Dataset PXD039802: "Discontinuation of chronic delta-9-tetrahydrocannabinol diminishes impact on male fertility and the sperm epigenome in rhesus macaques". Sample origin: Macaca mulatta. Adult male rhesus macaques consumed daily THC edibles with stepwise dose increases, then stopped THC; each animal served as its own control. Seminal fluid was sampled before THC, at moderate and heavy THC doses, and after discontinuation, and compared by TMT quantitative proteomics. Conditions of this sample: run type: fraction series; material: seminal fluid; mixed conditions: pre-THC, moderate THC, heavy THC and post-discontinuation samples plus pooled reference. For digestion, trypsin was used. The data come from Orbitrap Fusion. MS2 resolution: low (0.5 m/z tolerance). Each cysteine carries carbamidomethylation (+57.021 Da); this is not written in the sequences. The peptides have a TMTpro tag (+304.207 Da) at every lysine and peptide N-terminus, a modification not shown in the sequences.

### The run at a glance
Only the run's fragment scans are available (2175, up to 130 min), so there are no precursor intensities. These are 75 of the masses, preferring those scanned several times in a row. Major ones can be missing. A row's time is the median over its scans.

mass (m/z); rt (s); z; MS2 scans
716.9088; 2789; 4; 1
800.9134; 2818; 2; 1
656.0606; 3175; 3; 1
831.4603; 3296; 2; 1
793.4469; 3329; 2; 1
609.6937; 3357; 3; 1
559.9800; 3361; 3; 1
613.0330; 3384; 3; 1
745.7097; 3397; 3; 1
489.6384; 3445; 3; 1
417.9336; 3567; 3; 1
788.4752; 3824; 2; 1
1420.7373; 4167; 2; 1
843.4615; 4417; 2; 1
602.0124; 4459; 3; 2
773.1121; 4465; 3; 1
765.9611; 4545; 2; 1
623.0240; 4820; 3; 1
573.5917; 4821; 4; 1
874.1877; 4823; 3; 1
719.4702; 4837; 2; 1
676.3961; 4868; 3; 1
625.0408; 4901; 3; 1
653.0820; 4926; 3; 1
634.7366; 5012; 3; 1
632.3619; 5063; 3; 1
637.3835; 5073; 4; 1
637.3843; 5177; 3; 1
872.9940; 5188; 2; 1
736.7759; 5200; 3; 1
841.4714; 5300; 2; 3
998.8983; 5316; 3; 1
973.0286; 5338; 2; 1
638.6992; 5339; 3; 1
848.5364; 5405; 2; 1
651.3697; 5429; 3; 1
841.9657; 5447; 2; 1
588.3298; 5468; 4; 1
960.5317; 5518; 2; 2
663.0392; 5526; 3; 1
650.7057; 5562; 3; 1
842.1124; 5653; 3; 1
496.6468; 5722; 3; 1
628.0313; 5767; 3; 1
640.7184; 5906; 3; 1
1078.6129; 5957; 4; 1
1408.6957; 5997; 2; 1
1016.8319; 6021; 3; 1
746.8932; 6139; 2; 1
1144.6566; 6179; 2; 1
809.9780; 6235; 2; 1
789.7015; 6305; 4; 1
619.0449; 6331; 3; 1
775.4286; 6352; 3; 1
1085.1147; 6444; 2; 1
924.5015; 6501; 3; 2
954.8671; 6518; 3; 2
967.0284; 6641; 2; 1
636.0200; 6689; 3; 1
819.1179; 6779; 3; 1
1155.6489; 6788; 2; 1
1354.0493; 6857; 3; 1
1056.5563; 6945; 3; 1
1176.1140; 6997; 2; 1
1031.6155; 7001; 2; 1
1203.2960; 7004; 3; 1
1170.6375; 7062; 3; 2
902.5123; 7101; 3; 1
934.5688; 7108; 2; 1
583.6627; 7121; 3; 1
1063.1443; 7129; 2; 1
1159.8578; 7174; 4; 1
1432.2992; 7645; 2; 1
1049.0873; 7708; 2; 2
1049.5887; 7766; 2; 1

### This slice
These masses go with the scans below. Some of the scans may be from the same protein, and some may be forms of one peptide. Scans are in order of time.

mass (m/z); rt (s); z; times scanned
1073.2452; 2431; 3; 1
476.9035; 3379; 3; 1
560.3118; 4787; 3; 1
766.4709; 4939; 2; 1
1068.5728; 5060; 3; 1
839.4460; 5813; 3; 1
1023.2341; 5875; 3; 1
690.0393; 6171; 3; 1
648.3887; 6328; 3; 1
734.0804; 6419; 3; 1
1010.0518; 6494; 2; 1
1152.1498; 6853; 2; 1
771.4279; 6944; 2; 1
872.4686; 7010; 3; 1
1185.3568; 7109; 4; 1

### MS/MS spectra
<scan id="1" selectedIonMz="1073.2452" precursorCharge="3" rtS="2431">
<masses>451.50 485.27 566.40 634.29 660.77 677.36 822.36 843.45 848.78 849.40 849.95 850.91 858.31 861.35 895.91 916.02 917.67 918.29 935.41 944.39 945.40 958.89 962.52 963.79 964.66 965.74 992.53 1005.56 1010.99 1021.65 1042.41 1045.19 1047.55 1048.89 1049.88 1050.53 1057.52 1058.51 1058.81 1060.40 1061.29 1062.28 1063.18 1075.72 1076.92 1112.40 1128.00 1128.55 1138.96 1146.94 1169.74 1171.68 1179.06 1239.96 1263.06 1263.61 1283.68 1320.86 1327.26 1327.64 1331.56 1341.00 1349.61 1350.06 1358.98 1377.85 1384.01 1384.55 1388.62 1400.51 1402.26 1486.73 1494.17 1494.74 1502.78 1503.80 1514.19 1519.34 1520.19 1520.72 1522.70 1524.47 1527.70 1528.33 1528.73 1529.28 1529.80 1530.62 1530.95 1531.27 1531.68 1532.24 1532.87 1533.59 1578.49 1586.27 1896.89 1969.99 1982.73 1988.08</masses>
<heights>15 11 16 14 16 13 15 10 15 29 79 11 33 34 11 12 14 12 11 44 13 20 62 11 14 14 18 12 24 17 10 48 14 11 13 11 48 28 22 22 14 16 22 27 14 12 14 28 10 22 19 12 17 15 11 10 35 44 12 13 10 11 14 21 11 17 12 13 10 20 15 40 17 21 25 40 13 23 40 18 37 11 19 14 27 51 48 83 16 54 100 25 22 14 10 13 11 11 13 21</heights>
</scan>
Putative peptide: no peptide assigned

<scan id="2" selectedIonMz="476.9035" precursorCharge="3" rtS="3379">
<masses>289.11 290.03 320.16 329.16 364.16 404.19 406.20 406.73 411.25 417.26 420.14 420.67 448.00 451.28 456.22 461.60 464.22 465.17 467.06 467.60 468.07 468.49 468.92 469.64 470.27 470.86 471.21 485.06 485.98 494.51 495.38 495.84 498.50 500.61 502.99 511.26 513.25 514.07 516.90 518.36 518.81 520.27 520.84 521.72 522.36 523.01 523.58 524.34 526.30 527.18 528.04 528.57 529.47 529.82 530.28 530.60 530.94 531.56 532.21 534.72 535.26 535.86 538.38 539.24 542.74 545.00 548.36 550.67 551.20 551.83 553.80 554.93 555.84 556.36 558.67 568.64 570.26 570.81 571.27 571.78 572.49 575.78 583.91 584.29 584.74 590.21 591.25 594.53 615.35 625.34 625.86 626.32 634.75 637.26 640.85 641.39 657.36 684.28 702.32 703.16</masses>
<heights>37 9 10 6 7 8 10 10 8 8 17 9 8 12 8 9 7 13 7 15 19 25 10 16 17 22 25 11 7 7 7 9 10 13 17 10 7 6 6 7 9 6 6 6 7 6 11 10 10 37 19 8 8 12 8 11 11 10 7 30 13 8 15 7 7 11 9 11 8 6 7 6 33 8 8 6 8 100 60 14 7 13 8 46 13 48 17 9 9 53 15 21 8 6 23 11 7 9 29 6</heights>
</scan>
Putative peptide: YFSHWDNR, 98%
Annotation: 289.11 -> y2, 364.16 -> y5 2+, 404.19 -> y3, 420.14 -> b4 2+, 513.25 -> b5 2+, 570.81 -> b6 2+, 590.21 -> y4, 591.25 -> y4 isotope, 615.35 -> b2, 684.28 -> b3-H2O, 702.32 -> b3, 703.16 -> b3 isotope

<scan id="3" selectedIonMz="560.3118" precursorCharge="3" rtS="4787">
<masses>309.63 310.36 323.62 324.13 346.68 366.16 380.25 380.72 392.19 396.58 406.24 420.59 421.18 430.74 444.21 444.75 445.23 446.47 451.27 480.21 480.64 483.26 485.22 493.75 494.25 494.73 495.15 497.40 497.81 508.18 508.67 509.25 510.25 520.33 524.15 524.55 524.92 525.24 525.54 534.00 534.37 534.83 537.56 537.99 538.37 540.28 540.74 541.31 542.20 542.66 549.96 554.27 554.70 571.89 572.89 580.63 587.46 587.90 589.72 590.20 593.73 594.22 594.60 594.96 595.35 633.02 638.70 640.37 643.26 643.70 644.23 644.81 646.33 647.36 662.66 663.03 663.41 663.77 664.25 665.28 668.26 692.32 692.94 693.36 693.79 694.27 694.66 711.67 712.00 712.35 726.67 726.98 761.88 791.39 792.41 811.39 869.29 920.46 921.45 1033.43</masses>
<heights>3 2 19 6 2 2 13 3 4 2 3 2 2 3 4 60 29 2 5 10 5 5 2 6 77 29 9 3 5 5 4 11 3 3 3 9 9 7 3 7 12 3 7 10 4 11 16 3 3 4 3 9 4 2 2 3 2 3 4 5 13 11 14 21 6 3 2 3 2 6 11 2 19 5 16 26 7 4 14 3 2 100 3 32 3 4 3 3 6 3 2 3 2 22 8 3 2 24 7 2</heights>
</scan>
Putative peptide: FGHLEVPSSVFR, 99%
Annotation: 323.62 -> b3 2+, 380.25 -> b4 2+, 421.18 -> y3, 444.75 -> b5 2+, 494.25 -> b6 2+, 509.25 -> b2, 510.25 -> b2 isotope, 554.27 -> precursor-H2O 3+, 646.33 -> b3, 647.36 -> b3 isotope, 692.32 -> y6, 791.39 -> y7, 792.41 -> y7 isotope, 920.46 -> y8, 921.45 -> y8 isotope, 1033.43 -> y9

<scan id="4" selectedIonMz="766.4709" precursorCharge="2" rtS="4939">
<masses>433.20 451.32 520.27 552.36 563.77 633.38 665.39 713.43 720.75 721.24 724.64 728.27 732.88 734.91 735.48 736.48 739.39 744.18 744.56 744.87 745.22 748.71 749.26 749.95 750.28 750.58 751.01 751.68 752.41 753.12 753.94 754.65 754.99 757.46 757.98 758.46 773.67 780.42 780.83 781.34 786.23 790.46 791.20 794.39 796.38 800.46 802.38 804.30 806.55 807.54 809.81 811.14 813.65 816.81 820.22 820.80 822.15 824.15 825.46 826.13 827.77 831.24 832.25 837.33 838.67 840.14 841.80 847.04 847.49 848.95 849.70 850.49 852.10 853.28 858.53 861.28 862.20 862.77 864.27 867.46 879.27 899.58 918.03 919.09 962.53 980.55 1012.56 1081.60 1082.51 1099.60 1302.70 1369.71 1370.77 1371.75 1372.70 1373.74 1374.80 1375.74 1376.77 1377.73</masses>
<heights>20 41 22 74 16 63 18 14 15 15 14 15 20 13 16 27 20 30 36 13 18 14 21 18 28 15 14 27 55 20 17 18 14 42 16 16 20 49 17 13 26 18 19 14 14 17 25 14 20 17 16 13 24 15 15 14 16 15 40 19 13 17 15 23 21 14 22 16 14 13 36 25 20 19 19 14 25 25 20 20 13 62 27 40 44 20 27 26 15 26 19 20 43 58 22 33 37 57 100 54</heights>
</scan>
Putative peptide: GASLFSITK, 99%
Annotation: 433.20 -> b2, 451.32 -> y1, 520.27 -> b3, 552.36 -> y2, 633.38 -> b4, 665.39 -> y3, 735.48 -> y4-NH3, 752.41 -> y4, 757.46 -> precursor-H2O 2+, 780.42 -> b5, 867.46 -> b6, 899.58 -> y5, 962.53 -> b7-H2O, 980.55 -> b7, 1012.56 -> y6, 1081.60 -> b8, 1082.51 -> b8 isotope, 1099.60 -> y7

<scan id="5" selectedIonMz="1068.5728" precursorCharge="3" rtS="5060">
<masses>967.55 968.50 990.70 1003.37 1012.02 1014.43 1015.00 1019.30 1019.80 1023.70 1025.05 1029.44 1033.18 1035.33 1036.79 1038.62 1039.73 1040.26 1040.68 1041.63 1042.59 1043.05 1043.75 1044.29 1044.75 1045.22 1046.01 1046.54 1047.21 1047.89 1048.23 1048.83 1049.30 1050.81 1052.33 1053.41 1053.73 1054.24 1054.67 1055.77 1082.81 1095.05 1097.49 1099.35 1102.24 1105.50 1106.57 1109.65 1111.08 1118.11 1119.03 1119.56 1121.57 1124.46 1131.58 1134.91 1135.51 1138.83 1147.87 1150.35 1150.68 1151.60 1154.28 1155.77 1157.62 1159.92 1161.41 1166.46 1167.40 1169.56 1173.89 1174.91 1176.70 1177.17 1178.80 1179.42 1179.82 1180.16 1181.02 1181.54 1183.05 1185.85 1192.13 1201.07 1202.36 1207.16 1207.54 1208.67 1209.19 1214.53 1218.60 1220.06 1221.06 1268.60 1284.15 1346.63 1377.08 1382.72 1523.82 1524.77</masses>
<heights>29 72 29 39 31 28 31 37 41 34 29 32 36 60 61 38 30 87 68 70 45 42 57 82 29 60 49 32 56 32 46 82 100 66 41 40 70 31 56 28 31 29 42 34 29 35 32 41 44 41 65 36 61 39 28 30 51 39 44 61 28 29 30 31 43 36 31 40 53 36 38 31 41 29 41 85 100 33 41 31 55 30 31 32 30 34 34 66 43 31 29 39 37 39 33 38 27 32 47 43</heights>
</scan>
Putative peptide: QSNNKYAASSYLSLTSDQWK, 85%; else something else, 15%
Annotation: 967.55 -> y5, 968.50 -> b12 2+, 1181.54 -> y7, 1268.60 -> y8, 1284.15 -> b18 2+, 1377.08 -> b19 2+ or y19-H2O 2+

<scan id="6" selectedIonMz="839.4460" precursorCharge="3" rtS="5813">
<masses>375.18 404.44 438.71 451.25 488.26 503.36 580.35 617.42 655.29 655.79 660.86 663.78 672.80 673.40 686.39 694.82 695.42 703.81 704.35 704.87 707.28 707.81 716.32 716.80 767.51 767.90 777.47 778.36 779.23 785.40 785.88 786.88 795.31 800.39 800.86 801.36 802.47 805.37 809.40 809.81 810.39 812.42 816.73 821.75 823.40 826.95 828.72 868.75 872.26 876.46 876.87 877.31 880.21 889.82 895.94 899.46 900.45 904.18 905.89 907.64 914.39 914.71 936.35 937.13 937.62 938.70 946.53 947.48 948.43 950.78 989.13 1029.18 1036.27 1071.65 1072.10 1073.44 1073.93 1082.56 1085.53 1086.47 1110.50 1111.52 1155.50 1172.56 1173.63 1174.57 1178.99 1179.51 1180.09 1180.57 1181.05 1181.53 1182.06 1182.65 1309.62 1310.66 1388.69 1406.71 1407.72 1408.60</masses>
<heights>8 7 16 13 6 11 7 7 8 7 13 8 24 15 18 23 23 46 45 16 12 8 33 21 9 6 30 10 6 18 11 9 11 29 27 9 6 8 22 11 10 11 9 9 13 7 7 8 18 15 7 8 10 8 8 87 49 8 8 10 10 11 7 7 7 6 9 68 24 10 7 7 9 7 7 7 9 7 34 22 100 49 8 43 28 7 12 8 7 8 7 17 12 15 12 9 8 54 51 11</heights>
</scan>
Putative peptide: VVGGCVAYPHSWPWQISLR, 99%
Annotation: 375.18 -> y3, 488.26 -> y4, 503.36 -> b2, 617.42 -> b4, 655.29 -> y10 2+, 663.78 -> b10-H2O 2+, 672.80 -> b10 2+, 703.81 -> y11 2+, 707.28 -> b11-H2O 2+, 716.32 -> b11 2+, 777.47 -> b5, 778.36 -> b5 isotope, 785.88 -> y12 2+, 800.39 -> b12-H2O 2+, 809.40 -> b12 2+, 876.46 -> b6, 899.46 -> y7, 900.45 -> y7 isotope, 947.48 -> b7, 948.43 -> b7 isotope, 950.78 -> b14 2+ or y15 2+, 1071.65 -> b16 2+, 1082.56 -> a8, 1085.53 -> y8, 1086.47 -> y8 isotope, 1110.50 -> b8, 1111.52 -> b8 isotope, 1155.50 -> y9-NH3, 1172.56 -> y9, 1173.63 -> y9 isotope, 1309.62 -> y10, 1310.66 -> y10 isotope, 1388.69 -> y11-H2O, 1406.71 -> y11, 1407.72 -> y11 isotope

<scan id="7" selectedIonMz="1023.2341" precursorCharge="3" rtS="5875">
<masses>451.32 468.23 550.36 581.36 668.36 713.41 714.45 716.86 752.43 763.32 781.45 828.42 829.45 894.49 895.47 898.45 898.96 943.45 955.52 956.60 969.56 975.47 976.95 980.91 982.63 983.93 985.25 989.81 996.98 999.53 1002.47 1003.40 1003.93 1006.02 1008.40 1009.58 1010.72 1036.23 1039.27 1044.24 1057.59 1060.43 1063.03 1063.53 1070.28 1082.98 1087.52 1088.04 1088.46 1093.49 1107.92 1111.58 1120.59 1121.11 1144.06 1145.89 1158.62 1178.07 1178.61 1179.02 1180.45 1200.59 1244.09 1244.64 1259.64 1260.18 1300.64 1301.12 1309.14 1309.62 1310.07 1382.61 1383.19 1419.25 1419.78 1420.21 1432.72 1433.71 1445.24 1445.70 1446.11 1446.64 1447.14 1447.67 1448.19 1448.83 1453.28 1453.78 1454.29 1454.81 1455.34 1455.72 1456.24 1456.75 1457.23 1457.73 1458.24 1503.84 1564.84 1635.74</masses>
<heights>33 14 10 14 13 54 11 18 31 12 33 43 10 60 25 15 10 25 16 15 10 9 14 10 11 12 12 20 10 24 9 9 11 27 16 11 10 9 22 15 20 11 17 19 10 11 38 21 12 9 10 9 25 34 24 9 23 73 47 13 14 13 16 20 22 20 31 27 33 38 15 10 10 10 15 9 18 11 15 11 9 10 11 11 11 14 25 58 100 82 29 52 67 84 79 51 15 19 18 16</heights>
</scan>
Putative peptide: YLSLIYTNYEAGKDDYVK, 99%
Annotation: 451.32 -> y1, 468.23 -> b1, 550.36 -> y2, 581.36 -> b2, 668.36 -> b3, 713.41 -> y3, 714.45 -> y3 isotope, 716.86 -> y7 2+, 752.43 -> y8 2+, 781.45 -> b4, 828.42 -> y4, 829.45 -> y4 isotope, 894.49 -> b5, 895.47 -> b5 isotope, 898.45 -> y10 2+, 943.45 -> y5, 955.52 -> y11 2+, 1006.02 -> y12 2+, 1057.59 -> b6, 1063.53 -> b13 2+, 1087.52 -> y13 2+, 1111.58 -> b14-H2O 2+, 1120.59 -> b14 2+, 1144.06 -> y14 2+, 1158.62 -> b7, 1178.07 -> b15 2+, 1200.59 -> y15 2+, 1244.09 -> y16 2+, 1259.64 -> b16 2+, 1300.64 -> y17 2+, 1309.62 -> b17 2+, 1432.72 -> y7, 1433.71 -> y7 isotope, 1503.84 -> y8, 1564.84 -> b10, 1635.74 -> b11

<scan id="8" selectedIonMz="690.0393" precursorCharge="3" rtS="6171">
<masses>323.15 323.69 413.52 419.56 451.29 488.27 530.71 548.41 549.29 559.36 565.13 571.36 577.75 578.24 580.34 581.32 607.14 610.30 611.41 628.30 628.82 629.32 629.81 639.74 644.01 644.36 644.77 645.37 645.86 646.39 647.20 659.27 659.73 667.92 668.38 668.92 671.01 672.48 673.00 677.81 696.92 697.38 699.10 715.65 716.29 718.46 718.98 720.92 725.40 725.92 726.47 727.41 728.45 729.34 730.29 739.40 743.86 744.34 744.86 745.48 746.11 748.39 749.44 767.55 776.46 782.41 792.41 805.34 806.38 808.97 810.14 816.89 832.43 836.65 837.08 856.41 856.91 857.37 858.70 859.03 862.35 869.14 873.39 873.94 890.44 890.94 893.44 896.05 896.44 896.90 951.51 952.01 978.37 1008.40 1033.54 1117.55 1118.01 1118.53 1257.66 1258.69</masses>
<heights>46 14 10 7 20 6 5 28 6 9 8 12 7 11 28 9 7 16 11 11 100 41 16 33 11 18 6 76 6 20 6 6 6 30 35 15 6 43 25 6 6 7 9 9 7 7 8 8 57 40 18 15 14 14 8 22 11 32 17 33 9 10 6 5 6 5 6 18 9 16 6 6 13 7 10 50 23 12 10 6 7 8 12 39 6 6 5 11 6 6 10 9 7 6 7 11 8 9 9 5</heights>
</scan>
Putative peptide: FCLMTPTSVFEK, 90%
Annotation: 451.29 -> y1, 578.24 -> b7 2+, 580.34 -> y2, 581.32 -> y2 isotope, 672.48 -> y9 2+, 697.38 -> a3, 725.40 -> b3, 727.41 -> y3, 744.86 -> b10 2+, 808.97 -> y11 2+, 856.41 -> b4

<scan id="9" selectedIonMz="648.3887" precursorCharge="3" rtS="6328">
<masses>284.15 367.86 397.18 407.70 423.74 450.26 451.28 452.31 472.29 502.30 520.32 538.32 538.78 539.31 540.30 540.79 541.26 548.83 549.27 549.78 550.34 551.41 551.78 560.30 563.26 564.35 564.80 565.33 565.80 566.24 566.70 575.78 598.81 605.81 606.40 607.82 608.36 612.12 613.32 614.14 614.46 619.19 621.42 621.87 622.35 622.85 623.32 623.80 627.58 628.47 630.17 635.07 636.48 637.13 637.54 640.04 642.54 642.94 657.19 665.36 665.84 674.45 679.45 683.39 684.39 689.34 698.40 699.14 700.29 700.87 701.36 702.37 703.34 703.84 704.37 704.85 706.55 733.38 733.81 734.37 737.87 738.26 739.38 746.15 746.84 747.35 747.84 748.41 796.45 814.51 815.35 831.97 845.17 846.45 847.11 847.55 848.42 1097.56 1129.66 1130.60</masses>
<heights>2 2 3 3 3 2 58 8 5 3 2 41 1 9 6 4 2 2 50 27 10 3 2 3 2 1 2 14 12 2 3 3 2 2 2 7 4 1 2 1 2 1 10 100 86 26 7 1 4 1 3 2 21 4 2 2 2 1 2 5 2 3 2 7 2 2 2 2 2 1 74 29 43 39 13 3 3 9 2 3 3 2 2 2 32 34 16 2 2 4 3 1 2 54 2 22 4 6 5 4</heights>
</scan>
Putative peptide: VTEVLPWIYSK, 99%
Annotation: 407.70 -> y4 2+, 423.74 -> b5 2+, 451.28 -> y1, 452.31 -> y1 isotope, 472.29 -> b6 2+, 538.32 -> y2, 549.27 -> y6 2+, 565.33 -> b7 2+, 621.87 -> b8 2+, 683.39 -> y3-H2O, 701.36 -> y3, 702.37 -> y3 isotope, 703.34 -> b9 2+, 733.38 -> b4, 747.35 -> b10 2+, 796.45 -> y4-H2O, 814.51 -> y4, 815.35 -> y4 isotope, 846.45 -> b5, 1097.56 -> y6, 1129.66 -> b7, 1130.60 -> b7 isotope

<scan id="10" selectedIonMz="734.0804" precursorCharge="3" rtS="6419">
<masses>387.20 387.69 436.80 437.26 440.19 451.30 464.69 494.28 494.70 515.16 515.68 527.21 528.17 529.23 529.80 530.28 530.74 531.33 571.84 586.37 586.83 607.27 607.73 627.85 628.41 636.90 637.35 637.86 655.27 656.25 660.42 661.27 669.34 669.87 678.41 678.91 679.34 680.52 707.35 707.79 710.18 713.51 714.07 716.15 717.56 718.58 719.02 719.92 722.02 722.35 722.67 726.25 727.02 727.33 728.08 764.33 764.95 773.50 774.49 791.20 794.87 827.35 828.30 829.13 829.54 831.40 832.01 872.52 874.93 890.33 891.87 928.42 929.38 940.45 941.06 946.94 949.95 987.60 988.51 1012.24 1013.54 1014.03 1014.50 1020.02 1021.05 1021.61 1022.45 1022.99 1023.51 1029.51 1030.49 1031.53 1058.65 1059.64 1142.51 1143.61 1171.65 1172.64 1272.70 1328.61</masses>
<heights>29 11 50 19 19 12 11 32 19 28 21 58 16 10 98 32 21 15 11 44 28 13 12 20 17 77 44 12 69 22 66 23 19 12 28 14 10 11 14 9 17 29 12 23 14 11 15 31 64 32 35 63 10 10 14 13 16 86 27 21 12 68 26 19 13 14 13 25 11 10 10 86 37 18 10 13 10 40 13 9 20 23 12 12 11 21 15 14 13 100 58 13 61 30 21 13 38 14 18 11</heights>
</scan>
Putative peptide: IIEIVDAITTTAQSHQR, 99%
Annotation: 440.19 -> y3, 464.69 -> y8 2+, 515.16 -> y9 2+, 527.21 -> y4, 528.17 -> y4 isotope, 571.84 -> y10 2+, 586.37 -> b8 2+, 607.27 -> y11 2+, 636.90 -> b9 2+, 655.27 -> y5, 656.25 -> y5 isotope, 660.42 -> b3, 661.27 -> b3 isotope, 726.25 -> y6, 773.50 -> b4 or b12 2+, 827.35 -> y7, 828.30 -> y7 isotope, 872.52 -> b5, 891.87 -> y16 2+, 928.42 -> y8, 929.38 -> y8 isotope, 987.60 -> b6, 988.51 -> b6 isotope, 1013.54 -> b16 2+, 1029.51 -> y9, 1030.49 -> y9 isotope, 1058.65 -> b7, 1059.64 -> b7 isotope, 1142.51 -> y10, 1143.61 -> y10 isotope, 1171.65 -> b8, 1172.64 -> b8 isotope, 1272.70 -> b9, 1328.61 -> y12

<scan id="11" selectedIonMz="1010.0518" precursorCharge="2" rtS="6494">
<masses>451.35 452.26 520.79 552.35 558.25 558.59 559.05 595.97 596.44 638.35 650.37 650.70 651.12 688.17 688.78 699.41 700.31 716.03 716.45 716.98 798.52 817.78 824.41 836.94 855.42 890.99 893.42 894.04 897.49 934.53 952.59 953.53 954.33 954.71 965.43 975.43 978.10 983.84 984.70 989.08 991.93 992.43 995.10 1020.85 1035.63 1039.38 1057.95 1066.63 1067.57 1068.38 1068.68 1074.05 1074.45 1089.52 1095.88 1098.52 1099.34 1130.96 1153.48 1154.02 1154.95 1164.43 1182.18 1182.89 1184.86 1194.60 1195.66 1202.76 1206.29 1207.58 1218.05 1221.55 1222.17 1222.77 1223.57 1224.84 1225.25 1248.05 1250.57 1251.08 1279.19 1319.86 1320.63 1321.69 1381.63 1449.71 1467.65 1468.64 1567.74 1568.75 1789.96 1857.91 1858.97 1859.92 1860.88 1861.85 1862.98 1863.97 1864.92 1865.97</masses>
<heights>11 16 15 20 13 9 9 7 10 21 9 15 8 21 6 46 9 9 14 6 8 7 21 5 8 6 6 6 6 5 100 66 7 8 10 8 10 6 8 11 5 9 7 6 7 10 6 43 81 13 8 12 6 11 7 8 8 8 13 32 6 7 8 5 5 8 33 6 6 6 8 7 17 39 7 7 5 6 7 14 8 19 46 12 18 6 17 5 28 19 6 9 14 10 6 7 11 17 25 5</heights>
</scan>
Putative peptide: FWWENPGVFTK, 99%
Annotation: 451.35 -> y1, 452.26 -> b1, 552.35 -> y2, 638.35 -> b2, 699.41 -> y3, 700.31 -> y3 isotope, 798.52 -> y4, 824.41 -> b3, 855.42 -> y5, 934.53 -> y6-H2O, 952.59 -> y6, 1066.63 -> y7, 1067.57 -> b5, 1068.38 -> b5 isotope, 1164.43 -> b6, 1195.66 -> y8, 1221.55 -> b7, 1320.63 -> b8, 1321.69 -> b8 isotope, 1381.63 -> y9, 1449.71 -> b9-H2O, 1467.65 -> b9, 1468.64 -> b9 isotope, 1567.74 -> y10

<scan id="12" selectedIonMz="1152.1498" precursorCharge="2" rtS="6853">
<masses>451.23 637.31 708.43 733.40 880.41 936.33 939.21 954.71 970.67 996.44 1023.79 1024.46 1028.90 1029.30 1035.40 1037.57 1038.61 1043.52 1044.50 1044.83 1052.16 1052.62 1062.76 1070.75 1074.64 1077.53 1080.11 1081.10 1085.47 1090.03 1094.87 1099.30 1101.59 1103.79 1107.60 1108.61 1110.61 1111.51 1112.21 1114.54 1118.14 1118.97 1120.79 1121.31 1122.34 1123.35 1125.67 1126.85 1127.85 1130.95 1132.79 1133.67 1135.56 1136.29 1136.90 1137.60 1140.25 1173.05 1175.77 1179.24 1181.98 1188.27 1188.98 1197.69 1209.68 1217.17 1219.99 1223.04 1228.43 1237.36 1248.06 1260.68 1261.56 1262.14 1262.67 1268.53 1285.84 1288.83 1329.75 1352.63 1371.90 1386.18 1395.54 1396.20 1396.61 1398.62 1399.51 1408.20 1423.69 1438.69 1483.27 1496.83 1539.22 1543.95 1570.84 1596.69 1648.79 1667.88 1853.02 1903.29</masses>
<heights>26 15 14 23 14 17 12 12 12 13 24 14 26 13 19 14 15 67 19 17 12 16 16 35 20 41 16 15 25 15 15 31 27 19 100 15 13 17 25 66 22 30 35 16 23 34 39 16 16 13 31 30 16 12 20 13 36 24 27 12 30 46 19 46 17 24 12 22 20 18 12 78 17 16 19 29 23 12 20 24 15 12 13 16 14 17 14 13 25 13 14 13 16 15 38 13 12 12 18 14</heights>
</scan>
Putative peptide: LISDFYPGAVEVAWK, 99%
Annotation: 451.23 -> y1, 637.31 -> y2, 708.43 -> y3, 733.40 -> b4, 880.41 -> b5, 936.33 -> y5, 1043.52 -> b6, 1044.50 -> b6 isotope, 1197.69 -> b8, 1260.68 -> y9, 1261.56 -> y9 isotope, 1268.53 -> b9, 1423.69 -> y10, 1496.83 -> b11, 1570.84 -> y11, 1648.79 -> b13-H2O, 1853.02 -> b14

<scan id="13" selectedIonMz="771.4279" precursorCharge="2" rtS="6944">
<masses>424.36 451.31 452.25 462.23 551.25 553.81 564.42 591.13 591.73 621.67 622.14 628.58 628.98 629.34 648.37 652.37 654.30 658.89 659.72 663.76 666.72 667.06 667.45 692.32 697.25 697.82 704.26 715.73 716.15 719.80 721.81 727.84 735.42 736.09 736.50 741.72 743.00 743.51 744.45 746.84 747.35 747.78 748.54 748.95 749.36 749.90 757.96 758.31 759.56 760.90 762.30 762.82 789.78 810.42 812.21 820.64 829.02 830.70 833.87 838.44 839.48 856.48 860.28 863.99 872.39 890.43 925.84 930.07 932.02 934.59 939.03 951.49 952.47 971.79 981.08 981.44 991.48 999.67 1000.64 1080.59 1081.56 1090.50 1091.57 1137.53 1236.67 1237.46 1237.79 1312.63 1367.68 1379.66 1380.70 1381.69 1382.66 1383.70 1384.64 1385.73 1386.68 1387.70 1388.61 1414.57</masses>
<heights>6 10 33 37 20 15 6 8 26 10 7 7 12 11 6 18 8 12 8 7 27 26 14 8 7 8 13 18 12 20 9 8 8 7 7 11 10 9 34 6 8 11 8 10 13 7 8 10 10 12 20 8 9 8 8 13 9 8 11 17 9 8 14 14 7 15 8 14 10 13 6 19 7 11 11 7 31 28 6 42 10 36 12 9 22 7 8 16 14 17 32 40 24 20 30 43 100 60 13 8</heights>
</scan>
Putative peptide: FVTWIEGVMR, 99%
Annotation: 424.36 -> a1, 452.25 -> b1, 462.23 -> y4, 551.25 -> b2, 591.13 -> y5, 652.37 -> b3, 704.26 -> y6, 762.30 -> precursor-H2O 2+, 810.42 -> a4, 838.44 -> b4, 839.48 -> b4 isotope, 872.39 -> y7-H2O, 890.43 -> y7, 951.49 -> b5, 952.47 -> b5 isotope, 991.48 -> y8, 1080.59 -> b6, 1081.56 -> b6 isotope, 1090.50 -> y9, 1091.57 -> y9 isotope, 1137.53 -> b7, 1236.67 -> b8, 1367.68 -> b9

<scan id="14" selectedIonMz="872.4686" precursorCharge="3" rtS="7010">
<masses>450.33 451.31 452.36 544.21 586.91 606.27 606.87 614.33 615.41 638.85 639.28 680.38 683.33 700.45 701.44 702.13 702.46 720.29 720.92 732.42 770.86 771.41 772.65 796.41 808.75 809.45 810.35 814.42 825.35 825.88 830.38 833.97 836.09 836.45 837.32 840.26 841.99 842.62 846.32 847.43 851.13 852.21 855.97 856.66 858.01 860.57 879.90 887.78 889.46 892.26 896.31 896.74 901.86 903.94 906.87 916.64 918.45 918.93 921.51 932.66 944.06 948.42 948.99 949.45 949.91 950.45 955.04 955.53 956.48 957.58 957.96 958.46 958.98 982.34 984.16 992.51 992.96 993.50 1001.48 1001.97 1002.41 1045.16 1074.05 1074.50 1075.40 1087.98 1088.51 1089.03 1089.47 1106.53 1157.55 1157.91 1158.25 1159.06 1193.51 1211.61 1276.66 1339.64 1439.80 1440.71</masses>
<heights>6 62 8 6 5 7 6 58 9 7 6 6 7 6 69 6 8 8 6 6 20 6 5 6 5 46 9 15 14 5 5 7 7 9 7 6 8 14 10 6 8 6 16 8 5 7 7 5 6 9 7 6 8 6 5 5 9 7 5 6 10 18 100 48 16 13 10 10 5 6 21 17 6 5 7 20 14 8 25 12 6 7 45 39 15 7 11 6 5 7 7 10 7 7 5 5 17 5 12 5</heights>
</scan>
Putative peptide: DFLEPLSGLYTCTLSYK, 99%
Annotation: 451.31 -> y1, 452.36 -> y1 isotope, 614.33 -> y2, 615.41 -> y2 isotope, 638.85 -> b9 2+, 680.38 -> b3, 683.33 -> y3-H2O, 701.44 -> y3, 720.29 -> b10 2+, 770.86 -> b11 2+, 796.41 -> y4-H2O, 809.45 -> b4, 810.35 -> b4 isotope, 814.42 -> y4, 841.99 -> b12-H2O 2+, 851.13 -> b12 2+, 903.94 -> y13 2+, 948.99 -> b14-H2O 2+, 957.96 -> b14 2+, 992.51 -> b15-H2O 2+, 1001.97 -> b15 2+, 1074.05 -> b16-H2O 2+, 1088.51 -> b7-H2O, 1106.53 -> b7, 1276.66 -> b9, 1339.64 -> y8, 1439.80 -> b10, 1440.71 -> b10 isotope

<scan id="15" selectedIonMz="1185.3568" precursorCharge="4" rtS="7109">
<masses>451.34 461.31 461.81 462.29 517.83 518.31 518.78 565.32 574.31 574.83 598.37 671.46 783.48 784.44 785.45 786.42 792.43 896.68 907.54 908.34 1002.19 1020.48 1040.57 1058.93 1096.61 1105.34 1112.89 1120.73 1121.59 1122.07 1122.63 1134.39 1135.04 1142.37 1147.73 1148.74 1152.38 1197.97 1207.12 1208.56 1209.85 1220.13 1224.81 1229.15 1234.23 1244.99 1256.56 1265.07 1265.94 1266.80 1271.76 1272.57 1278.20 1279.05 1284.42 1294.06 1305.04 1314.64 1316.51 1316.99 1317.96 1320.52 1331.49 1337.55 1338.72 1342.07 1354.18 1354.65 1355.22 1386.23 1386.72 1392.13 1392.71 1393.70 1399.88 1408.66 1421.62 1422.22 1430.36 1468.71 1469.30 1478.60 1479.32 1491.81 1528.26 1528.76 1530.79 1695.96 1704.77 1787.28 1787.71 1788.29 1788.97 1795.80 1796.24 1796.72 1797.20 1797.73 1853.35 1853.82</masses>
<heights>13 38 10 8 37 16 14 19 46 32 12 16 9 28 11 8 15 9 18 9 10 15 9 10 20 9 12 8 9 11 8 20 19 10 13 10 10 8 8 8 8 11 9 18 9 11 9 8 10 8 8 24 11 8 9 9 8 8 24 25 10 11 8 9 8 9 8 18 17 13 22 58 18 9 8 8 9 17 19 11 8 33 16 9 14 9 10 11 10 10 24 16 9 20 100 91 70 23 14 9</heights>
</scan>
Putative peptide: GVPILHLIPSPFPEVWHTMDDNEENLDESTIDNLNK selected as M+1, 85%; else something else, 15%
Annotation: 451.34 -> y1, 461.31 -> b2, 517.83 -> b7 2+, 565.32 -> y2, 574.31 -> b8 2+, 671.46 -> b4, 783.48 -> y11 2+, 784.44 -> b5, 785.45 -> b5 isotope, 792.43 -> y4, 907.54 -> y5, 908.34 -> y5 isotope, 1020.48 -> y6, 1112.89 -> b17 2+, 1121.59 -> y7, 1147.73 -> b8, 1148.74 -> b8 isotope, 1207.12 -> y18 2+, 1208.56 -> y8, 1337.55 -> y9, 1338.72 -> y9 isotope, 1354.18 -> b33 3+, 1468.71 -> y22 2+, 1796.24 -> y28 2+

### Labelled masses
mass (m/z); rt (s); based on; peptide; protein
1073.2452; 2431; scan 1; not assigned; -
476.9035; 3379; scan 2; YFSHWDNR; QPCT
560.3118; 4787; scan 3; FGHLEVPSSVFR; LPO
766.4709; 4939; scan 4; GASLFSITK; PLG
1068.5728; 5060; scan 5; QSNNKYAASSYLSLTSDQWK; Ig-like domain-containing protein (F7GMK4)
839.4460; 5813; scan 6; VVGGCVAYPHSWPWQISLR; PLG
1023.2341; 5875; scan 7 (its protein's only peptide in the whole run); YLSLIYTNYEAGKDDYVK; GSTP1 (rests on one peptide)
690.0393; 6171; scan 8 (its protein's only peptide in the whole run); FCLMTPTSVFEK; KLHL15 (rests on one peptide)
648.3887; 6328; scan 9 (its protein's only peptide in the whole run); VTEVLPWIYSK; TMPRSS13 (rests on one peptide)
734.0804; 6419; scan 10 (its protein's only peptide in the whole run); IIEIVDAITTTAQSHQR; PFKM (rests on one peptide)
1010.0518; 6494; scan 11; FWWENPGVFTK; LPO
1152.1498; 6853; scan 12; LISDFYPGAVEVAWK; Ig-like domain-containing protein (F7GMK4)
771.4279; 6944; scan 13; FVTWIEGVMR; PLG (or a close relative)
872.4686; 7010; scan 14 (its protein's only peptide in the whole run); DFLEPLSGLYTCTLSYK; ZPBP2 (rests on one peptide)
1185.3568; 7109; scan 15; GVPILHLIPSPFPEVWHTMDDNEENLDESTIDNLNK selected as M+1; QPCT

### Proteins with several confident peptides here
- Scans 2 and 15: 2 peptides of Glutaminyl-peptide cyclotransferase (QPCT, G7N9U7). These scans cover residues 145-152 and 314-349 of its 361 residues.
- Scans 3 and 11: 2 peptides of Lactoperoxidase (LPO, F7BAC5). These scans cover residues 466-477 and 645-655 of its 712 residues.
- Scans 4, 6 and 13: 3 peptides of Plasminogen (PLG, P12545). These scans cover residues 30-38, 581-599 and 799-808 of its 810 residues. 1 of the peptides could also come from a close relative.
- Scans 5 and 12: 2 peptides of Ig-like domain-containing protein (F7GMK4). These scans cover residues 199-218 and 271-285 of its 348 residues.